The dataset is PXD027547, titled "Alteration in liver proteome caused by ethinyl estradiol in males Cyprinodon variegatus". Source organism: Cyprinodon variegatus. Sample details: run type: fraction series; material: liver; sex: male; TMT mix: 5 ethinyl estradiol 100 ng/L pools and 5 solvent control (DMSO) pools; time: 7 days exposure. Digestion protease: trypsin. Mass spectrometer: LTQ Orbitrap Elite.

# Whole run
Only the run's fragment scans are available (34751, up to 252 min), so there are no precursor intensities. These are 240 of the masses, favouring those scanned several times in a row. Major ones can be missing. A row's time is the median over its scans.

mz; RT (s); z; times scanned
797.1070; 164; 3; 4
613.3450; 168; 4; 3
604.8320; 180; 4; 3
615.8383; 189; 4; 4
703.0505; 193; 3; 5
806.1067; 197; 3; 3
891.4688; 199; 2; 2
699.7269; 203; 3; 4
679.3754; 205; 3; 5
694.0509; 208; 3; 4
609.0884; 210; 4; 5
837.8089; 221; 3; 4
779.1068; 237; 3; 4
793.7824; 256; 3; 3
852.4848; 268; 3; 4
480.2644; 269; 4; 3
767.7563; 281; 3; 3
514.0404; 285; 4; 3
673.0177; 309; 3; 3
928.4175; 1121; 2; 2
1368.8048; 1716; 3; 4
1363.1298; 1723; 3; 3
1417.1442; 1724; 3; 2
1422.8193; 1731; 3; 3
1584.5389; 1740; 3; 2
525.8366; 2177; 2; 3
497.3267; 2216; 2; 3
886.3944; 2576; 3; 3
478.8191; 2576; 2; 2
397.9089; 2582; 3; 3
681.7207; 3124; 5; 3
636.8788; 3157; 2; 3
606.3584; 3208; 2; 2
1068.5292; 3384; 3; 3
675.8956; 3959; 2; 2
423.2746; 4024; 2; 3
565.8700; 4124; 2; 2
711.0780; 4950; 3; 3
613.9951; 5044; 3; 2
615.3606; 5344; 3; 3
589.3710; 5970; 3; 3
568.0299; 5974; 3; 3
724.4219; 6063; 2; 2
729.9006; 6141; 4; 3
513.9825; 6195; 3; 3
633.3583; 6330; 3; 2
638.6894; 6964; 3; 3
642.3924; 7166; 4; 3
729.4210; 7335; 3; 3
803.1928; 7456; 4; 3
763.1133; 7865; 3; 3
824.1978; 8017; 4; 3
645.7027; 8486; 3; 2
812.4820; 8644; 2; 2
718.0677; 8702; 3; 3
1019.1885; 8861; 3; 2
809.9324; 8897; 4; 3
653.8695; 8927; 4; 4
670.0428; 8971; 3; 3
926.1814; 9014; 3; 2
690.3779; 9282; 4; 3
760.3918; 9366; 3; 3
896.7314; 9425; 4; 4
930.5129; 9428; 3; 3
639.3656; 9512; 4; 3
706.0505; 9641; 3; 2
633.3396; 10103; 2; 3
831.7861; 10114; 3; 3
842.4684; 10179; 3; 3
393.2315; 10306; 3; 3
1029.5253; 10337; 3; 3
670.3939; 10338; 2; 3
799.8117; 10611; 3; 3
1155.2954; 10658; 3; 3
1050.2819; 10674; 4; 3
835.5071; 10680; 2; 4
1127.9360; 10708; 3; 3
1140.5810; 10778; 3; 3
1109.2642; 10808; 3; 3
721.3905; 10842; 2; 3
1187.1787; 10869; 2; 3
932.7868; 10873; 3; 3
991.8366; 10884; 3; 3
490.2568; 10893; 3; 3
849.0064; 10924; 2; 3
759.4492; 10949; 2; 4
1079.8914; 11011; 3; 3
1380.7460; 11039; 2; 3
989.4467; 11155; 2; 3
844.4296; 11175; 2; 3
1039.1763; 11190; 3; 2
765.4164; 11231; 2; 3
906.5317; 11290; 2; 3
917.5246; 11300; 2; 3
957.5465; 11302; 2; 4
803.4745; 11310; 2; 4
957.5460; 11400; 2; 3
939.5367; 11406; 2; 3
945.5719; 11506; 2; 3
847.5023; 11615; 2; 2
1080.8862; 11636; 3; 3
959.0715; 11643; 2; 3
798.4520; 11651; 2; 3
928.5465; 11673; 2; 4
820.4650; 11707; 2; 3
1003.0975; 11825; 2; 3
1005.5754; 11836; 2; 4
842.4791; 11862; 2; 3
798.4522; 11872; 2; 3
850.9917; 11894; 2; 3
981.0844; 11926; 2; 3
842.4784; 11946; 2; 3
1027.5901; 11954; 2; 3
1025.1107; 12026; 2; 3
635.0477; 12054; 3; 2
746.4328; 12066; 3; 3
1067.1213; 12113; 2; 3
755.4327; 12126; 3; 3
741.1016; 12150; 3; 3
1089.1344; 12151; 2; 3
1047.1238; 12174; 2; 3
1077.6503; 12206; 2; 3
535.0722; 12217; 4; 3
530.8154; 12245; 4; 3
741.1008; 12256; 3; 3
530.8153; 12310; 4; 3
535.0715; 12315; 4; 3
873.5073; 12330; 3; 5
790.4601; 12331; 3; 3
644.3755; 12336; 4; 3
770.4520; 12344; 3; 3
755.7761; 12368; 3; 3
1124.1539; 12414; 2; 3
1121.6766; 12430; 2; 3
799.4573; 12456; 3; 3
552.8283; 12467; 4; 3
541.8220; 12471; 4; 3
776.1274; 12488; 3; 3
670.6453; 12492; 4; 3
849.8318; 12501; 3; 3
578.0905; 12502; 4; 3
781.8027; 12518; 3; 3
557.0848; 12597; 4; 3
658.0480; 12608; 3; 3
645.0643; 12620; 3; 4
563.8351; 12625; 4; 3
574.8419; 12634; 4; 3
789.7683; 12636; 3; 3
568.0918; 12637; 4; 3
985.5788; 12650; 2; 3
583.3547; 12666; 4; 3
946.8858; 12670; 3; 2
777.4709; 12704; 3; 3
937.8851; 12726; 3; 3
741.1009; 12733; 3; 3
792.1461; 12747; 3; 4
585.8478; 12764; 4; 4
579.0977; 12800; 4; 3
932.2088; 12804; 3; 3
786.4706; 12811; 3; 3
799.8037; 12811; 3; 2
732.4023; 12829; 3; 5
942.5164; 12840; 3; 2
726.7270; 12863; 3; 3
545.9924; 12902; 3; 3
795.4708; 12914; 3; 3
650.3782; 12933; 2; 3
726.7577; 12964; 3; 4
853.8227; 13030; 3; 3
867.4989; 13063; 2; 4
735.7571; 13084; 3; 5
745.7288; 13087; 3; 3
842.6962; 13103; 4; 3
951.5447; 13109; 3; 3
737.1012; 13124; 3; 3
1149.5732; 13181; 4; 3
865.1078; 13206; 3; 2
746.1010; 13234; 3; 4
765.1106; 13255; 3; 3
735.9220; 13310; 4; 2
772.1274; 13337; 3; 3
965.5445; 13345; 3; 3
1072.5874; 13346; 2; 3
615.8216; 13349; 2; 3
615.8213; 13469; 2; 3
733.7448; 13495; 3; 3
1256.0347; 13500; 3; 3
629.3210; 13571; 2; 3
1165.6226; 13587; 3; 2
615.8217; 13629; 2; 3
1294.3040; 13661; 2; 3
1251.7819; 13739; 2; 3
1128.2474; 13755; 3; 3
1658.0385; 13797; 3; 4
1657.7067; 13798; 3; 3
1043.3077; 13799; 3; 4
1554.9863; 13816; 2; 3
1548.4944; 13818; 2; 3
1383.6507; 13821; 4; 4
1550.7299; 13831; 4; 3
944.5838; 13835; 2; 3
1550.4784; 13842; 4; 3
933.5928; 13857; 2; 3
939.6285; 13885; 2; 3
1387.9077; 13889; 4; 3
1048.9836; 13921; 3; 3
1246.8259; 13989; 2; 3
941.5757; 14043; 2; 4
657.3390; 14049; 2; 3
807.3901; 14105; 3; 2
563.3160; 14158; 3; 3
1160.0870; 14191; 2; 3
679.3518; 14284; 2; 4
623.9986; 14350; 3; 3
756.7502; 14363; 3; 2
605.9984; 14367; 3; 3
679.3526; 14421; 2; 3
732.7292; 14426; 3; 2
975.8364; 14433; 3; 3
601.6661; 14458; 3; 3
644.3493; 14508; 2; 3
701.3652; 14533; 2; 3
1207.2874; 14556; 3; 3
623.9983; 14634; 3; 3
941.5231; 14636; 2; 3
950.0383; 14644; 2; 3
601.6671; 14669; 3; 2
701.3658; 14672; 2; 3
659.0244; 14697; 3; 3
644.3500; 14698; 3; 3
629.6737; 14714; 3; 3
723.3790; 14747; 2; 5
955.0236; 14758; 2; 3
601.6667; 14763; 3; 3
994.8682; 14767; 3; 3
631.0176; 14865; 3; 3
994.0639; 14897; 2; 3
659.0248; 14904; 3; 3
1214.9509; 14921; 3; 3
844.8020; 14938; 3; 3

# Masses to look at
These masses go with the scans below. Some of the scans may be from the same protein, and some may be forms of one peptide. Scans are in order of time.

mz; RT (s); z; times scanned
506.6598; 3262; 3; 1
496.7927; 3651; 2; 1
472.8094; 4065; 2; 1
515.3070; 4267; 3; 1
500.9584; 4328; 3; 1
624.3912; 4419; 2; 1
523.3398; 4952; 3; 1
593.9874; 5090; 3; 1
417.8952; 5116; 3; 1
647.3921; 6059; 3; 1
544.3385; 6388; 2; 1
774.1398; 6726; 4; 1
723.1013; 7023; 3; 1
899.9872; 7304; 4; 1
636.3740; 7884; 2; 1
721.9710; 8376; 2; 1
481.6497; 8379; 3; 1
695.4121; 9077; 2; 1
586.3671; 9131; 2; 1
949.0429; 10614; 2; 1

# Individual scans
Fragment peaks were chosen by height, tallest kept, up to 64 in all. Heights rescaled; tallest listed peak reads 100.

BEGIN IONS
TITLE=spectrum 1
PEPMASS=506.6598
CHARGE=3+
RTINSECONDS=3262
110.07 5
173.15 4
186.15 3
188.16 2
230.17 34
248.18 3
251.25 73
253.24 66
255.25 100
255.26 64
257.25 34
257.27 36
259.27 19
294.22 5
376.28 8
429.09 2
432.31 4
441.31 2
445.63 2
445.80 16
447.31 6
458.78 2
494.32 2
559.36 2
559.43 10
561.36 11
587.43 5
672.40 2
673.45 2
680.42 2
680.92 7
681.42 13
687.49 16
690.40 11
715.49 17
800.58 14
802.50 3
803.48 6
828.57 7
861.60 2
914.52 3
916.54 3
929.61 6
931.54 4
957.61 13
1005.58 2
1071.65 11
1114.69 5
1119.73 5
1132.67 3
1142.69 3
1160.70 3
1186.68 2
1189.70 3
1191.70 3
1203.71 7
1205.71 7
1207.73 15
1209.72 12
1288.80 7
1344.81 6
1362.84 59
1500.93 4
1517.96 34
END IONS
Fragment annotation: 376.28 [y1], 447.31 [y2], 561.36 [y3], 690.40 [y4], 803.48 [y5], 931.54 [y6], 587.43 [b1], 294.22 [b1^2+], 715.49 [b2], 828.57 [b3], 957.61 [b4], 1071.65 [b5], 1142.69 [b6], 914.52 [y6-NH3], 559.43 [a1], 687.49 [a2], 800.58 [a3], 929.61 [a4], 1114.69 [a6], 1517.96 [parent], 230.17 [cleaved tag]
Possible peptides:
- [TMT6plex]-K[TMT6plex]QIENAK[TMT6plex] | very high

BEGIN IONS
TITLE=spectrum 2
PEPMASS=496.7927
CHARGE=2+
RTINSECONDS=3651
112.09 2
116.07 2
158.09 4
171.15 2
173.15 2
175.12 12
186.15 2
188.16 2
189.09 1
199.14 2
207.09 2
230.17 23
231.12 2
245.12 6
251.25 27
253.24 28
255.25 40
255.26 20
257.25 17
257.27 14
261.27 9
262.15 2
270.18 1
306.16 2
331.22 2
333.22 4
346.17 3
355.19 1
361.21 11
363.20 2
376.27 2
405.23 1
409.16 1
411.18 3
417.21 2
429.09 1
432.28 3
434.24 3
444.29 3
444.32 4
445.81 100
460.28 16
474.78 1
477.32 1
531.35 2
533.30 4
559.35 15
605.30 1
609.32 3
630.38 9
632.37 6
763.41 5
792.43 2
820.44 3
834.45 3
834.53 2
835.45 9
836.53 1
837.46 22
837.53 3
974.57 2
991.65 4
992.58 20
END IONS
Fragment annotation: 175.12 [y1], 262.15 [y2], 363.20 [y3], 434.24 [y4], 533.30 [y5], 632.37 [y6], 361.21 [b1], 460.28 [b2], 559.35 [b3], 630.38 [b4], 158.09 [y1-NH3], 245.12 [y2-NH3], 346.17 [y3-NH3], 417.21 [y4-NH3], 333.22 [a1], 432.28 [a2], 531.35 [a3], 992.58 [parent], 270.18 [int(VVA)], 112.09 [imm. R-NH3], 230.17 [cleaved tag]
Possible peptides:
- [TMT6plex]-MVVATSR | very high

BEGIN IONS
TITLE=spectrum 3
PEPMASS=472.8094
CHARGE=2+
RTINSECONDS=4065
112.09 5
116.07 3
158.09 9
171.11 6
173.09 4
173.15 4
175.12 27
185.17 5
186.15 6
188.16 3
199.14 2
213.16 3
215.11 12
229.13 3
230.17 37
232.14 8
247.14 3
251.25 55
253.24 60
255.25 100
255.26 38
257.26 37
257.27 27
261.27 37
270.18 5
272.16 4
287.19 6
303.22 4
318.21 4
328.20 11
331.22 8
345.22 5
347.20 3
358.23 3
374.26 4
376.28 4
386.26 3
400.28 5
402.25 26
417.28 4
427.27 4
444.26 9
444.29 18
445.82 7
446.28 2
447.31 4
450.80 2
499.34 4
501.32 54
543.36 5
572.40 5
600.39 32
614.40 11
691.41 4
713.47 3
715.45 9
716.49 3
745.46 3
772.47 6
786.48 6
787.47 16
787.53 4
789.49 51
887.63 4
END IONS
Fragment annotation: 175.12 [y1], 232.14 [y2], 345.22 [y3], 444.29 [y4], 543.36 [y5], 614.40 [y6], 331.22 [b1], 402.25 [b2], 501.32 [b3], 600.39 [b4], 713.47 [b5], 158.09 [y1-NH3], 215.11 [y2-NH3], 328.20 [y3-NH3], 427.27 [y4-NH3], 303.22 [a1], 374.26 [a2], 572.40 [a4], 270.18 [int(AVV)], 112.09 [imm. R-NH3], 230.17 [cleaved tag]
Possible peptides:
- [TMT6plex]-TAVVIGR | very high

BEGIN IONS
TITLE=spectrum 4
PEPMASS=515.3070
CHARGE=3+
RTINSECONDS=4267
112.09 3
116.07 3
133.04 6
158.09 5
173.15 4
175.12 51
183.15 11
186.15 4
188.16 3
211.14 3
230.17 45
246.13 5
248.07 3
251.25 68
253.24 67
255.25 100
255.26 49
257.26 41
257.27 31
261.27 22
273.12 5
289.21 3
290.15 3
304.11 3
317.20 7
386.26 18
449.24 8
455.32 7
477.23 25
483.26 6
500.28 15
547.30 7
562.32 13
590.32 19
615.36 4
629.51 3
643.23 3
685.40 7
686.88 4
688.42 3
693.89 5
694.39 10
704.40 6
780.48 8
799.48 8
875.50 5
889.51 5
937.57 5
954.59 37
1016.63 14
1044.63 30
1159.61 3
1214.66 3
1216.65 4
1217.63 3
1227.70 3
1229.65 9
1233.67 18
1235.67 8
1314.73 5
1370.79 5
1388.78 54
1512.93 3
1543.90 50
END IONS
Fragment annotation: 175.12 [y1], 290.15 [y2], 500.28 [y4], 954.59 [y6], 1227.70 [y8], 317.20 [b1], 477.23 [b2], 590.32 [b3], 1044.63 [b5], 685.40 [b8^2+], 158.09 [y1-NH3], 273.12 [y2-NH3], 483.26 [y4-NH3], 937.57 [y6-NH3], 289.21 [a1], 449.24 [a2], 562.32 [a3], 1016.63 [a5], 1543.90 [parent], 780.48 [int(PK[TMT6plex]PID)], 112.09 [imm. R-NH3], 133.04 [imm. C(cam)], 230.17 [cleaved tag]
Possible peptides:
- [TMT6plex]-SC[Carbamidomethyl]IPK[TMT6plex]PIDR | very high

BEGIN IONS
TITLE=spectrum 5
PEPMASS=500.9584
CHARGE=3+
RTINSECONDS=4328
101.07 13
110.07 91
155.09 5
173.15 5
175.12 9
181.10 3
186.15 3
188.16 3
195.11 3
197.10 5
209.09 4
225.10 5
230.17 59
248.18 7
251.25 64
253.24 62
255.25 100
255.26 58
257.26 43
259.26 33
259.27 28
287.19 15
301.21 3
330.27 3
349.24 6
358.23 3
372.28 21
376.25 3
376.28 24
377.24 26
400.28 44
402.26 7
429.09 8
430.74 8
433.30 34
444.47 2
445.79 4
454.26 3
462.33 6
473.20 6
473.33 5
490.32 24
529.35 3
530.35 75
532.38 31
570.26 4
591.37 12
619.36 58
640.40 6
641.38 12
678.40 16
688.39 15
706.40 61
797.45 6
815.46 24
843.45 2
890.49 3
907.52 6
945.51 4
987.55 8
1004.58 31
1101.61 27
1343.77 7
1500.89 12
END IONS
Fragment annotation: 376.28 [y1], 433.30 [y2], 530.35 [y3], 377.24 [b1], 490.32 [b2], 619.36 [b3], 706.40 [b4], 843.45 [b5], 640.40 [y4-H2O], 641.38 [y4-NH3], 688.39 [b4-H2O], 349.24 [a1], 462.33 [a2], 591.37 [a3], 678.40 [a4], 815.46 [a5], 101.07 [imm. Q], 110.07 [imm. H], 230.17 [cleaved tag]
Possible peptides:
- [TMT6plex]-FLESHQPGK[TMT6plex] | very high

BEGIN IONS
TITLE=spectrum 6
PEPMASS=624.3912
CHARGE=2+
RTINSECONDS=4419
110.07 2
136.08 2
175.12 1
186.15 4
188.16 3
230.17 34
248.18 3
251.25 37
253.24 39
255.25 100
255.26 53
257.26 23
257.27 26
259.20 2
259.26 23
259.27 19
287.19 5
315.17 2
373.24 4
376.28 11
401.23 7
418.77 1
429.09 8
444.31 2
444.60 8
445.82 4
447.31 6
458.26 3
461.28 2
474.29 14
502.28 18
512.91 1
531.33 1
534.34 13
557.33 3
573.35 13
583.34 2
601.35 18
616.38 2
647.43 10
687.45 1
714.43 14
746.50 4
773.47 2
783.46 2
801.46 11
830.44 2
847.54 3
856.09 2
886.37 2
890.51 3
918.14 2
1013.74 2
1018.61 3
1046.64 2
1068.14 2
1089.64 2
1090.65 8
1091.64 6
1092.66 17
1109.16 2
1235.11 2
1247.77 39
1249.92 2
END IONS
Fragment annotation: 376.28 [y1], 447.31 [y2], 534.34 [y3], 647.43 [y4], 746.50 [y5], 847.54 [y6], 287.19 [b1], 401.23 [b2], 502.28 [b3], 601.35 [b4], 714.43 [b5], 801.46 [b6], 583.34 [b4-H2O], 783.46 [b6-H2O], 259.20 [a1], 373.24 [a2], 474.29 [a3], 573.35 [a4], 773.47 [a6], 1247.77 [parent], 315.17 [int(NTV)], 230.17 [cleaved tag]
Possible peptides:
- [TMT6plex]-GNTVLSAK[TMT6plex] | very high

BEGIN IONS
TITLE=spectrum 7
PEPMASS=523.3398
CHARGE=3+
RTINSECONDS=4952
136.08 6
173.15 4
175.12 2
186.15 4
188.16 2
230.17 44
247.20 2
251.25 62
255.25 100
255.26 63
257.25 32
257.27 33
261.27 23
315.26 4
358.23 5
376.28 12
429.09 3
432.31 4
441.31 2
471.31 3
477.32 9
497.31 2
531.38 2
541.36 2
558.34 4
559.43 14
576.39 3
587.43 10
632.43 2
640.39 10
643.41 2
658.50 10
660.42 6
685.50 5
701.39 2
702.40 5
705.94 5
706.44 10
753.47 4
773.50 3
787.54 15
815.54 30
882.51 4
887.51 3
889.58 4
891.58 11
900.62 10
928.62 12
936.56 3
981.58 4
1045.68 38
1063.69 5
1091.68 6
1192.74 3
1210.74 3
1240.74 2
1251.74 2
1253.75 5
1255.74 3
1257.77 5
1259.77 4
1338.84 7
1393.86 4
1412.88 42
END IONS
Fragment annotation: 376.28 [y1], 477.32 [y2], 640.39 [y3], 753.47 [y4], 882.51 [y5], 981.58 [y6], 587.43 [b1], 815.54 [b3], 928.62 [b4], 1091.68 [b5], 1192.74 [b6], 559.43 [a1], 658.50 [a2], 787.54 [a3], 1063.69 [a5], 136.08 [imm. Y], 230.17 [cleaved tag]
Possible peptides:
- [TMT6plex]-K[TMT6plex]VELYTK[TMT6plex] | very high

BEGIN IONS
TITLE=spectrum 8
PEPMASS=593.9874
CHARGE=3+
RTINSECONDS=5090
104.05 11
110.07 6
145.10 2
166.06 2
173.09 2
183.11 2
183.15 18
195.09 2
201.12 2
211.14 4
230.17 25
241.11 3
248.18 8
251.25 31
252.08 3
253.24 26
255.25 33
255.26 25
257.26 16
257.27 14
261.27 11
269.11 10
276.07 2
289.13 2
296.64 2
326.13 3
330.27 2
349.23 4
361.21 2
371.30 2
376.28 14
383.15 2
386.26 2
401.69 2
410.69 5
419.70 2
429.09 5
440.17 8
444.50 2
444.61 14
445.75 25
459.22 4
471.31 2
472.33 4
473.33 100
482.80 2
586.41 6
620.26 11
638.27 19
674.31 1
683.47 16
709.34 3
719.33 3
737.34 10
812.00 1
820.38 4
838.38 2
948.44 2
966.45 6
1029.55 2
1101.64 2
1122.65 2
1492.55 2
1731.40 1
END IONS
Fragment annotation: 376.28 [y1], 473.33 [y2], 586.41 [y3], 683.47 [y4], 269.11 [b2], 326.13 [b3], 383.15 [b4], 440.17 [b5], 638.27 [b7], 737.34 [b8], 838.38 [b9], 419.70 [b9^2+], 966.45 [b11], 620.26 [b7-H2O], 719.33 [b8-H2O], 820.38 [b9-H2O], 410.69 [b9-H2O^2+], 948.44 [b11-H2O], 241.11 [a2], 709.34 [a8], 145.10 [int(TA-CO)], 173.09 [int(TA)], 183.11 [int(TV-H2O)], 183.15 [int(PL-CO)], 195.09 [int(HG)], 201.12 [int(TV)], 211.14 [int(PL)], 104.05 [imm. M], 110.07 [imm. H], 230.17 [cleaved tag]
Possible peptides:
- MHGGGPTVTAGMPLPK[TMT6plex] | very high

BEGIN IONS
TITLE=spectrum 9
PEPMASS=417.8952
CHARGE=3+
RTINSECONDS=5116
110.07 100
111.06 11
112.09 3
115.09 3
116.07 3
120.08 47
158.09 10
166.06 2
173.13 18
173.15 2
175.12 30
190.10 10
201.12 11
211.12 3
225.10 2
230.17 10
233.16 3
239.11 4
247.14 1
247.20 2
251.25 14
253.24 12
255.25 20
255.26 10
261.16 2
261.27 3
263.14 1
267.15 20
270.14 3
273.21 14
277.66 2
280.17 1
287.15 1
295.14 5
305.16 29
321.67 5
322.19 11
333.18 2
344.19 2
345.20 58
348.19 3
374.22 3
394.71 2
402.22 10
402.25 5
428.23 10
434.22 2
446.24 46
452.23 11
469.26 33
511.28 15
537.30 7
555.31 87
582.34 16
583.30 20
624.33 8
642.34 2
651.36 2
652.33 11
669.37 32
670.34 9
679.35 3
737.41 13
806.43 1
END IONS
Fragment annotation: 175.12 [y1], 322.19 [y2], 469.26 [y3], 582.34 [y4], 669.37 [y5], 806.43 [y6], 345.20 [b1], 446.24 [b2], 583.30 [b3], 670.34 [b4], 158.09 [y1-NH3], 305.16 [y2-NH3], 452.23 [y3-NH3], 651.36 [y5-H2O], 394.71 [y6-H2O^2+], 428.23 [b2-H2O], 652.33 [b4-H2O], 555.31 [a3], 642.34 [a4], 173.13 [int(SI-CO)], 201.12 [int(SI)], 211.12 [int(TH-CO)], 225.10 [int(HS)], 233.16 [int(IF-CO)], 239.11 [int(TH)], 261.16 [int(IF)], 267.15 [int(FF-CO)], 295.14 [int(FF)], 348.19 [int(SIF)], 110.07 [imm. H], 112.09 [imm. R-NH3], 120.08 [imm. F], 230.17 [cleaved tag]
Possible peptides:
- [TMT6plex]-DTHSIFFR | very high

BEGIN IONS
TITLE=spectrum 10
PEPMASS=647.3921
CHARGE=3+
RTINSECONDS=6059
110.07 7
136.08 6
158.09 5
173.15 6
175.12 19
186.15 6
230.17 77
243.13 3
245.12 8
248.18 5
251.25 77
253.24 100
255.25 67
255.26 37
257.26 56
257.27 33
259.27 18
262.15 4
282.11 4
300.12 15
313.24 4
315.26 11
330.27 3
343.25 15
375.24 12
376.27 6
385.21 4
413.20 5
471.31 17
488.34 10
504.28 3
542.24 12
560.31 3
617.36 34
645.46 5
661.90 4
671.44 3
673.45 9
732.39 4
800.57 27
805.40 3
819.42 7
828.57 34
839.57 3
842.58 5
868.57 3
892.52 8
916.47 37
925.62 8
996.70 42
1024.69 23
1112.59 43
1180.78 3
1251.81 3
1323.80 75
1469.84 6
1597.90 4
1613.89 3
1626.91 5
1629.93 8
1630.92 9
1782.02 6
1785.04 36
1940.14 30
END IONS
Fragment annotation: 175.12 [y1], 262.15 [y2], 375.24 [y3], 504.28 [y4], 617.36 [y5], 732.39 [y6], 819.42 [y7], 916.47 [y8], 1112.59 [y10], 1469.84 [y11], 1597.90 [y12], 343.25 [b1], 471.31 [b2], 828.57 [b3], 925.62 [b4], 1024.69 [b5], 1323.80 [b8], 158.09 [y1-NH3], 245.12 [y2-NH3], 315.26 [a1], 800.57 [a3], 996.70 [a5], 282.11 [int(PSD-H2O)], 300.12 [int(PSD)], 413.20 [int(PSDI)], 542.24 [int(PSDIE)], 230.17 [cleaved tag]
Possible peptides:
- [TMT6plex]-LQK[TMT6plex]PVPSDIEISR | very high

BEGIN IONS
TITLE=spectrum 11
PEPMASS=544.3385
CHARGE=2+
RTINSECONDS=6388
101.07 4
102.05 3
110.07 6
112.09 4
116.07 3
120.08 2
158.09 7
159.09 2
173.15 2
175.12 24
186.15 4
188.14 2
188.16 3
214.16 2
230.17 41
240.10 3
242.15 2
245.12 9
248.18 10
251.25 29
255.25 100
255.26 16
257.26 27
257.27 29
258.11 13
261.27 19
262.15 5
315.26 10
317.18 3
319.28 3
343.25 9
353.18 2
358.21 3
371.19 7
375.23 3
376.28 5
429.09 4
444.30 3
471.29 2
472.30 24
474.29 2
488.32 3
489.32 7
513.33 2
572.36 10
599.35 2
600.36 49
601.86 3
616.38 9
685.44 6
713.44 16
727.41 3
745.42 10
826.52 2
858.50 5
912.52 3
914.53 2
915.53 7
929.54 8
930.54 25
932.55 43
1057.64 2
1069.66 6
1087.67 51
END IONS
Fragment annotation: 175.12 [y1], 262.15 [y2], 375.23 [y3], 488.32 [y4], 616.38 [y5], 745.42 [y6], 343.25 [b1], 472.30 [b2], 600.36 [b3], 713.44 [b4], 826.52 [b5], 158.09 [y1-NH3], 245.12 [y2-NH3], 358.21 [y3-NH3], 471.29 [y4-NH3], 599.35 [y5-NH3], 727.41 [y6-H2O], 315.26 [a1], 444.30 [a2], 572.36 [a3], 685.44 [a4], 1087.67 [parent], 371.19 [int(Q[Deamidated]QI)], 101.07 [imm. Q], 112.09 [imm. R-NH3], 230.17 [cleaved tag]
Possible peptides:
- [TMT6plex]-IQ[Deamidated]QILSR | very high

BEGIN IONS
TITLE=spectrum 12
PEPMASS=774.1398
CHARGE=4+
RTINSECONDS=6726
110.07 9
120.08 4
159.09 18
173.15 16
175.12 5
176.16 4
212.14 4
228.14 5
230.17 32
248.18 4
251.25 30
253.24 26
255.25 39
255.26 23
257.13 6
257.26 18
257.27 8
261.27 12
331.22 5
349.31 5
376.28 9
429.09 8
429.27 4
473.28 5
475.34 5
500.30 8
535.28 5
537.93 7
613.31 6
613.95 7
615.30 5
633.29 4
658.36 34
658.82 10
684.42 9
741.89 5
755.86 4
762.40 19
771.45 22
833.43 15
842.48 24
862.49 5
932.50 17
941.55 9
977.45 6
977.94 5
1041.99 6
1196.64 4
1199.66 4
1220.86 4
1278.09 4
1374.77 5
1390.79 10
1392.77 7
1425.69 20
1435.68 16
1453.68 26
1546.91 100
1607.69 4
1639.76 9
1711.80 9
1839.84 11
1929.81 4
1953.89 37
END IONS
Fragment annotation: 175.12 [y1], 473.28 [y4], 658.36 [y6], 771.45 [y7], 842.48 [y8], 941.55 [y9], 429.27 [b3], 500.30 [b4], 762.40 [b6], 833.43 [b7], 932.50 [b8], 535.28 [b9^2+], 615.30 [b10^2+], 658.82 [b11^2+], 1453.68 [b12], 1639.76 [b13], 1839.84 [b15], 613.95 [b15^3+], 1953.89 [b17], 977.45 [b17^2+], 1435.68 [b12-H2O], 1425.69 [a12], 228.14 [int(VQ)], 257.13 [int(GQA)], 110.07 [imm. H], 120.08 [imm. F], 159.09 [imm. W], 230.17 [cleaved tag]
Possible peptides:
- [TMT6plex]-AAGAFDAVHC[Carbamidomethyl]SHWAEGGAGAVALGQAVQR | very high

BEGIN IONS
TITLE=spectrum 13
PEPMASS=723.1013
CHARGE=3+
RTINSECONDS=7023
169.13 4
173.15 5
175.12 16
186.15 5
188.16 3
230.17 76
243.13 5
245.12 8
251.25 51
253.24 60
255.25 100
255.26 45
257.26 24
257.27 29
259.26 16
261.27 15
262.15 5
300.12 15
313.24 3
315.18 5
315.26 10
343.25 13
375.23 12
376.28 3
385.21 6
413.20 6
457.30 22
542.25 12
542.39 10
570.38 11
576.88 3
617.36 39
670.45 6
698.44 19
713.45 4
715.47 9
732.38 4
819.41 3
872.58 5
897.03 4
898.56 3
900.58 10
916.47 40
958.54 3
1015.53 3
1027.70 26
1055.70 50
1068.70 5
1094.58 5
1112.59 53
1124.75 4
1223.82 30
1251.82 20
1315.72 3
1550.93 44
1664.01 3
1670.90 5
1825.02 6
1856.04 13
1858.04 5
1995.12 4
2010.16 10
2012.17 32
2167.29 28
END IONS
Compared with scan 10, the neutral mass is about 227.13 Da heavier. The peaks in common include scan 10's y1, y2, y3, y5, y6, y7, y8 and y10. Moved by the same mass: scan 10's b2 to 698.44 (b4 here), b3 to 1055.70 (b5 here), b5 to 1251.82 (b7 here), b8 to 1550.93 (b10 here).
Fragment annotation: 175.12 [y1], 262.15 [y2], 375.23 [y3], 617.36 [y5], 732.38 [y6], 819.41 [y7], 916.47 [y8], 1112.59 [y10], 343.25 [b1], 457.30 [b2], 570.38 [b3], 698.44 [b4], 1055.70 [b5], 576.88 [b6^2+], 1251.82 [b7], 1550.93 [b10], 1664.01 [b11], 897.03 [b12^2+], 245.12 [y2-NH3], 1094.58 [y10-H2O], 315.26 [a1], 542.39 [a3], 670.45 [a4], 1027.70 [a5], 1223.82 [a7], 2167.29 [parent], 300.12 [int(PSD)], 413.20 [int(PSDI)], 542.25 [int(PSDIE)], 713.45 [int(NLQK[TMT6plex])], 230.17 [cleaved tag]
Possible peptides:
- [TMT6plex]-LNLQK[TMT6plex]PVPSDIEISR | very high

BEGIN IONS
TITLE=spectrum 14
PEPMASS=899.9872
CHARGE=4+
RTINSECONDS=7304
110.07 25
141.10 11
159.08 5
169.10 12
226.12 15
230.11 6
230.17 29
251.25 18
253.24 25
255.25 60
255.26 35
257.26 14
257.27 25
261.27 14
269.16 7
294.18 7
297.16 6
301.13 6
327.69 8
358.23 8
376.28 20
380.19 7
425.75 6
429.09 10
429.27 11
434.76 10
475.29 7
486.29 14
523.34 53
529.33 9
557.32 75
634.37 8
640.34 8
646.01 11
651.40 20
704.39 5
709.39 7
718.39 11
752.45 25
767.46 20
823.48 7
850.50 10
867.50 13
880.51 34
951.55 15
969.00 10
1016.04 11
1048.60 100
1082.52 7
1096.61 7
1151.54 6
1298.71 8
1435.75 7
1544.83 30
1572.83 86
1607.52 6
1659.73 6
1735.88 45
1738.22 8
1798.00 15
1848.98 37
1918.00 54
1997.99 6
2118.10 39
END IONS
Fragment annotation: 376.28 [y1], 523.34 [y2], 651.40 [y3], 752.45 [y4], 823.48 [y5], 880.51 [y6], 951.55 [y7], 1048.60 [y8], 358.23 [b1], 429.27 [b2], 486.29 [b3], 557.32 [b4], 767.46 [b6], 1096.61 [b9], 1298.71 [b11], 718.39 [b12^2+], 1572.83 [b13], 1735.88 [b14], 1848.98 [b15], 646.01 [b16^3+], 634.37 [y3-NH3], 850.50 [b7-H2O], 709.39 [b12-H2O^2+], 1918.00 [b16-H2O], 1016.04 [b17-H2O^2+], 2118.10 [b18-H2O], 529.33 [a4], 1544.83 [a13], 141.10 [int(AP-CO)], 159.08 [int(SA)], 169.10 [int(AP)], 226.12 [int(GAP)], 230.11 [int(TQ)], 297.16 [int(AGAP)], 301.13 [int(HY)], 110.07 [imm. H], 230.17 [cleaved tag]
Possible peptides:
- [TMT6plex]-QAGAPLTVETTHHYLSLSAENVPAGATQFK[TMT6plex] | very high

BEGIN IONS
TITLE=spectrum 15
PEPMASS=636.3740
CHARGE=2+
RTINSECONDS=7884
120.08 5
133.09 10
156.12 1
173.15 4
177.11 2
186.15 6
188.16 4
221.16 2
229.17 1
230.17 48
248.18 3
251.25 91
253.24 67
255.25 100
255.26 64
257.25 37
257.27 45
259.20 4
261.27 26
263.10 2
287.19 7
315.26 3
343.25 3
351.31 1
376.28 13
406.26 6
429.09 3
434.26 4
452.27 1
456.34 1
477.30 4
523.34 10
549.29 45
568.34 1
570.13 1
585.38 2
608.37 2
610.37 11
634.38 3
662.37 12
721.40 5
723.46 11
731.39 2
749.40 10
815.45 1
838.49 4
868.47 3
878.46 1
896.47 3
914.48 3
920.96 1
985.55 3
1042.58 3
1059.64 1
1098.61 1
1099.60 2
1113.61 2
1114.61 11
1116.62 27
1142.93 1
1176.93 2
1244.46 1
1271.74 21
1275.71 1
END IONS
Fragment annotation: 376.28 [y1], 523.34 [y2], 610.37 [y3], 723.46 [y4], 838.49 [y5], 985.55 [y6], 287.19 [b1], 434.26 [b2], 549.29 [b3], 662.37 [b4], 749.40 [b5], 896.47 [b6], 731.39 [b5-H2O], 878.46 [b6-H2O], 259.20 [a1], 406.26 [a2], 634.38 [a4], 721.40 [a5], 868.47 [a6], 1271.74 [parent], 120.08 [imm. F], 230.17 [cleaved tag]
Possible peptides:
- [TMT6plex]-GFDLSFK[TMT6plex] | very high

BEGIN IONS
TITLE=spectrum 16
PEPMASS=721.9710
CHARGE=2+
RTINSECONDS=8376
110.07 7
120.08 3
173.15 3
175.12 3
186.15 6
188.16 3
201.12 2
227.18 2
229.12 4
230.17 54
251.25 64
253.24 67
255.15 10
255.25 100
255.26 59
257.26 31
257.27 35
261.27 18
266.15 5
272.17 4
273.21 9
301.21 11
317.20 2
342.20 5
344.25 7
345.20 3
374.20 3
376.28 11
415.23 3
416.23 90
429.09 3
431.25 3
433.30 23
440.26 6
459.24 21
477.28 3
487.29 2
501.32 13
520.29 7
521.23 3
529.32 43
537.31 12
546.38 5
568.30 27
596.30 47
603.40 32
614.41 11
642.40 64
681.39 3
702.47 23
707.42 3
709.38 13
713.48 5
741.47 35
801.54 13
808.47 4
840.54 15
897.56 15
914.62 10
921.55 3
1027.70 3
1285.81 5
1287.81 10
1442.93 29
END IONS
Fragment annotation: 376.28 [y1], 433.30 [y2], 546.38 [y3], 603.40 [y4], 702.47 [y5], 801.54 [y6], 914.62 [y7], 1027.70 [y8], 301.21 [b1], 416.23 [b2], 529.32 [b3], 642.40 [b4], 741.47 [b5], 840.54 [b6], 897.56 [b7], 273.21 [a1], 501.32 [a3], 614.41 [a4], 713.48 [a5], 1442.93 [parent], 342.20 [int(DIL)], 230.17 [cleaved tag]
Possible peptides:
- [TMT6plex]-ADILVVGIGK[TMT6plex] | very high

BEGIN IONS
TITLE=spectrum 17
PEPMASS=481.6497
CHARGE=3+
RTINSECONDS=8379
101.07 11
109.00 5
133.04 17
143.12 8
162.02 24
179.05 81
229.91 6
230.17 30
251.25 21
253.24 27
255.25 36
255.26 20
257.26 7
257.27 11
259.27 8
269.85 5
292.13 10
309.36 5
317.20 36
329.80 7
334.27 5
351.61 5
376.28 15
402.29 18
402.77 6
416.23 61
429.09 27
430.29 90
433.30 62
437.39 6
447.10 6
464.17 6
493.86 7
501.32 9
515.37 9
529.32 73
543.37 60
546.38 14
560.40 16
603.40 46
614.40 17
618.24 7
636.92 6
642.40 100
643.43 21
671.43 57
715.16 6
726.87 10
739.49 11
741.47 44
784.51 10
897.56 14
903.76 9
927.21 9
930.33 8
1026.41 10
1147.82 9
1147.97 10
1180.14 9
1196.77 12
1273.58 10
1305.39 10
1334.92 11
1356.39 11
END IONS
The same neutral mass as scan 16, at another charge and at about the same time. Recurring here: scan 16's b3, b4, b5, b7, y1, y2, y3 and y4.
Fragment annotation: 376.28 [y1], 433.30 [y2], 546.38 [y3], 603.40 [y4], 416.23 [b2], 529.32 [b3], 642.40 [b4], 741.47 [b5], 897.56 [b7], 784.51 [y6-NH3], 501.32 [a3], 614.40 [a4], 230.17 [cleaved tag]
Possible peptides:
- [TMT6plex]-ADILVVGIGK[TMT6plex] | very high

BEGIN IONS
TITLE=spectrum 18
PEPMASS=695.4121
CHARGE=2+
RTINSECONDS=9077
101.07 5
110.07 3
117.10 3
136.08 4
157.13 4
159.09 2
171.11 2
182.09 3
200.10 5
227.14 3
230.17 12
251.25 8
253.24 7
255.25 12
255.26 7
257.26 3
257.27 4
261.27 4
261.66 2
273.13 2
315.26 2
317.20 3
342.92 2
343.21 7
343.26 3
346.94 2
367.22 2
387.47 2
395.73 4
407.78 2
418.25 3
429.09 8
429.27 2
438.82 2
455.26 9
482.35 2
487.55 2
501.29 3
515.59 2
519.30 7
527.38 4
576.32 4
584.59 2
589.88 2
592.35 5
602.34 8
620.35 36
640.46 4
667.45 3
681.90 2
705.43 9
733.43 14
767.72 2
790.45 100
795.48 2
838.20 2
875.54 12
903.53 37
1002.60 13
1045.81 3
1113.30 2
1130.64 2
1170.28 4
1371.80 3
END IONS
Fragment annotation: 317.20 [b1], 418.25 [b2], 519.30 [b3], 620.35 [b4], 733.43 [b5], 790.45 [b6], 903.53 [b7], 1002.60 [b8], 171.11 [y2-H2O], 501.29 [b3-H2O], 602.34 [b4-H2O], 592.35 [a4], 705.43 [a5], 875.54 [a7], 200.10 [int(QA)], 101.07 [imm. Q], 230.17 [cleaved tag]
Possible peptides:
- [TMT6plex]-STTTIGLVQALG | very high

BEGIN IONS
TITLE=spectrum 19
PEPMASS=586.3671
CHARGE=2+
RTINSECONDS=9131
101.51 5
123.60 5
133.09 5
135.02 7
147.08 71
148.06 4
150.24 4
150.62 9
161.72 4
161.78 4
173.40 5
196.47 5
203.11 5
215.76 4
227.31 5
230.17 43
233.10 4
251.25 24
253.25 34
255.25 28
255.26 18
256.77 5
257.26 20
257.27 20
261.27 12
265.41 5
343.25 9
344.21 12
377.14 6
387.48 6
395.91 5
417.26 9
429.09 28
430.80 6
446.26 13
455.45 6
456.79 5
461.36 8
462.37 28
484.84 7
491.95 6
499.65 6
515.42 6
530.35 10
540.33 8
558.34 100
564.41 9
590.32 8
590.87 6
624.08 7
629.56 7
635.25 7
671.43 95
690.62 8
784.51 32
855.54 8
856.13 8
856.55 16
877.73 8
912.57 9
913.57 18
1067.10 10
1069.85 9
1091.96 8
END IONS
Fragment annotation: 147.08 [y1], 344.21 [b1], 558.34 [b3], 671.43 [b4], 784.51 [b5], 855.54 [b6], 912.57 [b7], 540.33 [b3-H2O], 417.26 [a2], 530.35 [a3], 230.17 [cleaved tag]
Possible peptides:
- [TMT6plex]-NTLLIAGLQ | very high

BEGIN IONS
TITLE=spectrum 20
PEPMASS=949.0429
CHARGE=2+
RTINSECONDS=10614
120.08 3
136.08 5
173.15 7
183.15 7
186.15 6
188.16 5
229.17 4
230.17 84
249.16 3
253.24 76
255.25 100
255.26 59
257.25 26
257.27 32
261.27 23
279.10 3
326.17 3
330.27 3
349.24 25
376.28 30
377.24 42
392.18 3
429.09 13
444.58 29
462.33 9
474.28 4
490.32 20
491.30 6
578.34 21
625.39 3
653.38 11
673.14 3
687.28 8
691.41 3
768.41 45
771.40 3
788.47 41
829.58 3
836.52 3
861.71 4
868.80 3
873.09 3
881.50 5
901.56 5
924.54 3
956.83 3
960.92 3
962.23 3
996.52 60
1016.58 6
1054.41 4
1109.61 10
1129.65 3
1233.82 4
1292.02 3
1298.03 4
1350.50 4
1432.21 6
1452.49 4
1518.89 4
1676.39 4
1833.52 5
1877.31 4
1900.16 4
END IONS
Fragment annotation: 376.28 [y1], 491.30 [y2], 578.34 [y3], 691.41 [y4], 788.47 [y5], 901.56 [y6], 1016.58 [y7], 377.24 [b1], 490.32 [b2], 653.38 [b3], 768.41 [b4], 881.50 [b5], 996.52 [b6], 1109.61 [b7], 474.28 [y2-NH3], 349.24 [a1], 462.33 [a2], 625.39 [a3], 326.17 [int(DLP)], 392.18 [int(LYD)], 120.08 [imm. F], 136.08 [imm. Y], 230.17 [cleaved tag]
Possible peptides:
- [TMT6plex]-FLYDLDLPISDK[TMT6plex] | very high

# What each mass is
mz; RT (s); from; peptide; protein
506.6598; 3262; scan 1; [TMT6plex]-K[TMT6plex]QIENAK[TMT6plex]; C-1-tetrahydrofolate synthase, cytoplasmic (A0A3Q2CY29)
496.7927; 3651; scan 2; [TMT6plex]-MVVATSR; C-1-tetrahydrofolate synthase, cytoplasmic (A0A3Q2CY29)
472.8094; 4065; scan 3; [TMT6plex]-TAVVIGR; C-1-tetrahydrofolate synthase, cytoplasmic (A0A3Q2CY29)
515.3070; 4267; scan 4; [TMT6plex]-SC[Carbamidomethyl]IPK[TMT6plex]PIDR; C-1-tetrahydrofolate synthase, cytoplasmic (A0A3Q2CY29)
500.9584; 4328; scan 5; [TMT6plex]-FLESHQPGK[TMT6plex]; C-1-tetrahydrofolate synthase, cytoplasmic (A0A3Q2CY29)
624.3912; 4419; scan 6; [TMT6plex]-GNTVLSAK[TMT6plex]; C-1-tetrahydrofolate synthase, cytoplasmic (A0A3Q2CY29)
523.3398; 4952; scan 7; [TMT6plex]-K[TMT6plex]VELYTK[TMT6plex]; C-1-tetrahydrofolate synthase, cytoplasmic (A0A3Q2CY29)
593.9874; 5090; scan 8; MHGGGPTVTAGMPLPK[TMT6plex]; C-1-tetrahydrofolate synthase, cytoplasmic (A0A3Q2CY29)
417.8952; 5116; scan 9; [TMT6plex]-DTHSIFFR; Dolichyl-diphosphooligosaccharide--protein glycosyltransferase 48 kDa subunit (A0A3Q2FLN6)
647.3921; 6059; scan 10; [TMT6plex]-LQK[TMT6plex]PVPSDIEISR; C-1-tetrahydrofolate synthase, cytoplasmic (A0A3Q2CY29)
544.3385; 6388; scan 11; [TMT6plex]-IQ[Deamidated]QILSR; allantoinase (A0A3Q2G0D7)
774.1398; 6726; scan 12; [TMT6plex]-AAGAFDAVHC[Carbamidomethyl]SHWAEGGAGAVALGQAVQR; C-1-tetrahydrofolate synthase, cytoplasmic (A0A3Q2CY29)
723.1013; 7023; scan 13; [TMT6plex]-LNLQK[TMT6plex]PVPSDIEISR; C-1-tetrahydrofolate synthase, cytoplasmic (A0A3Q2CY29)
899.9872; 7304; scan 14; [TMT6plex]-QAGAPLTVETTHHYLSLSAENVPAGATQFK[TMT6plex]; allantoinase (A0A3Q2G0D7)
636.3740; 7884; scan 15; [TMT6plex]-GFDLSFK[TMT6plex]; Dolichyl-diphosphooligosaccharide--protein glycosyltransferase 48 kDa subunit (A0A3Q2FLN6)
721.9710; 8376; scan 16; [TMT6plex]-ADILVVGIGK[TMT6plex]; C-1-tetrahydrofolate synthase, cytoplasmic (A0A3Q2CY29)
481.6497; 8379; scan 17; [TMT6plex]-ADILVVGIGK[TMT6plex]; C-1-tetrahydrofolate synthase, cytoplasmic (A0A3Q2CY29)
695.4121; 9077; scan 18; [TMT6plex]-STTTIGLVQALG; C-1-tetrahydrofolate synthase, cytoplasmic (A0A3Q2CY29)
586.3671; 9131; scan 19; [TMT6plex]-NTLLIAGLQ; Dolichyl-diphosphooligosaccharide--protein glycosyltransferase 48 kDa subunit (A0A3Q2FLN6)
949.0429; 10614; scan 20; [TMT6plex]-FLYDLDLPISDK[TMT6plex]; C-1-tetrahydrofolate synthase, cytoplasmic (A0A3Q2CY29)

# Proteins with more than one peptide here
- Scans 1, 2, 3, 4, 5, 6, 7, 8, 10, 12, 13, 16, 17, 18 and 20: 14 peptides of C-1-tetrahydrofolate synthase, cytoplasmic (A0A3Q2CY29). These scans cover residues 166-172, 208-217, 284-291, 293-301, 309-332, 386-397, 588-594, 705-720, 739-745, 775-803, 813-824 and 847-853 of its 934 residues.
- Scans 9, 15 and 19: 3 peptides of Dolichyl-diphosphooligosaccharide--protein glycosyltransferase 48 kDa subunit (A0A3Q2FLN6). These scans cover residues 67-74, 80-86 and 249-257 of its 465 residues.
- Scans 11 and 14: 2 peptides of allantoinase (A0A3Q2G0D7). These scans cover residues 33-39 and 257-286 of its 460 residues.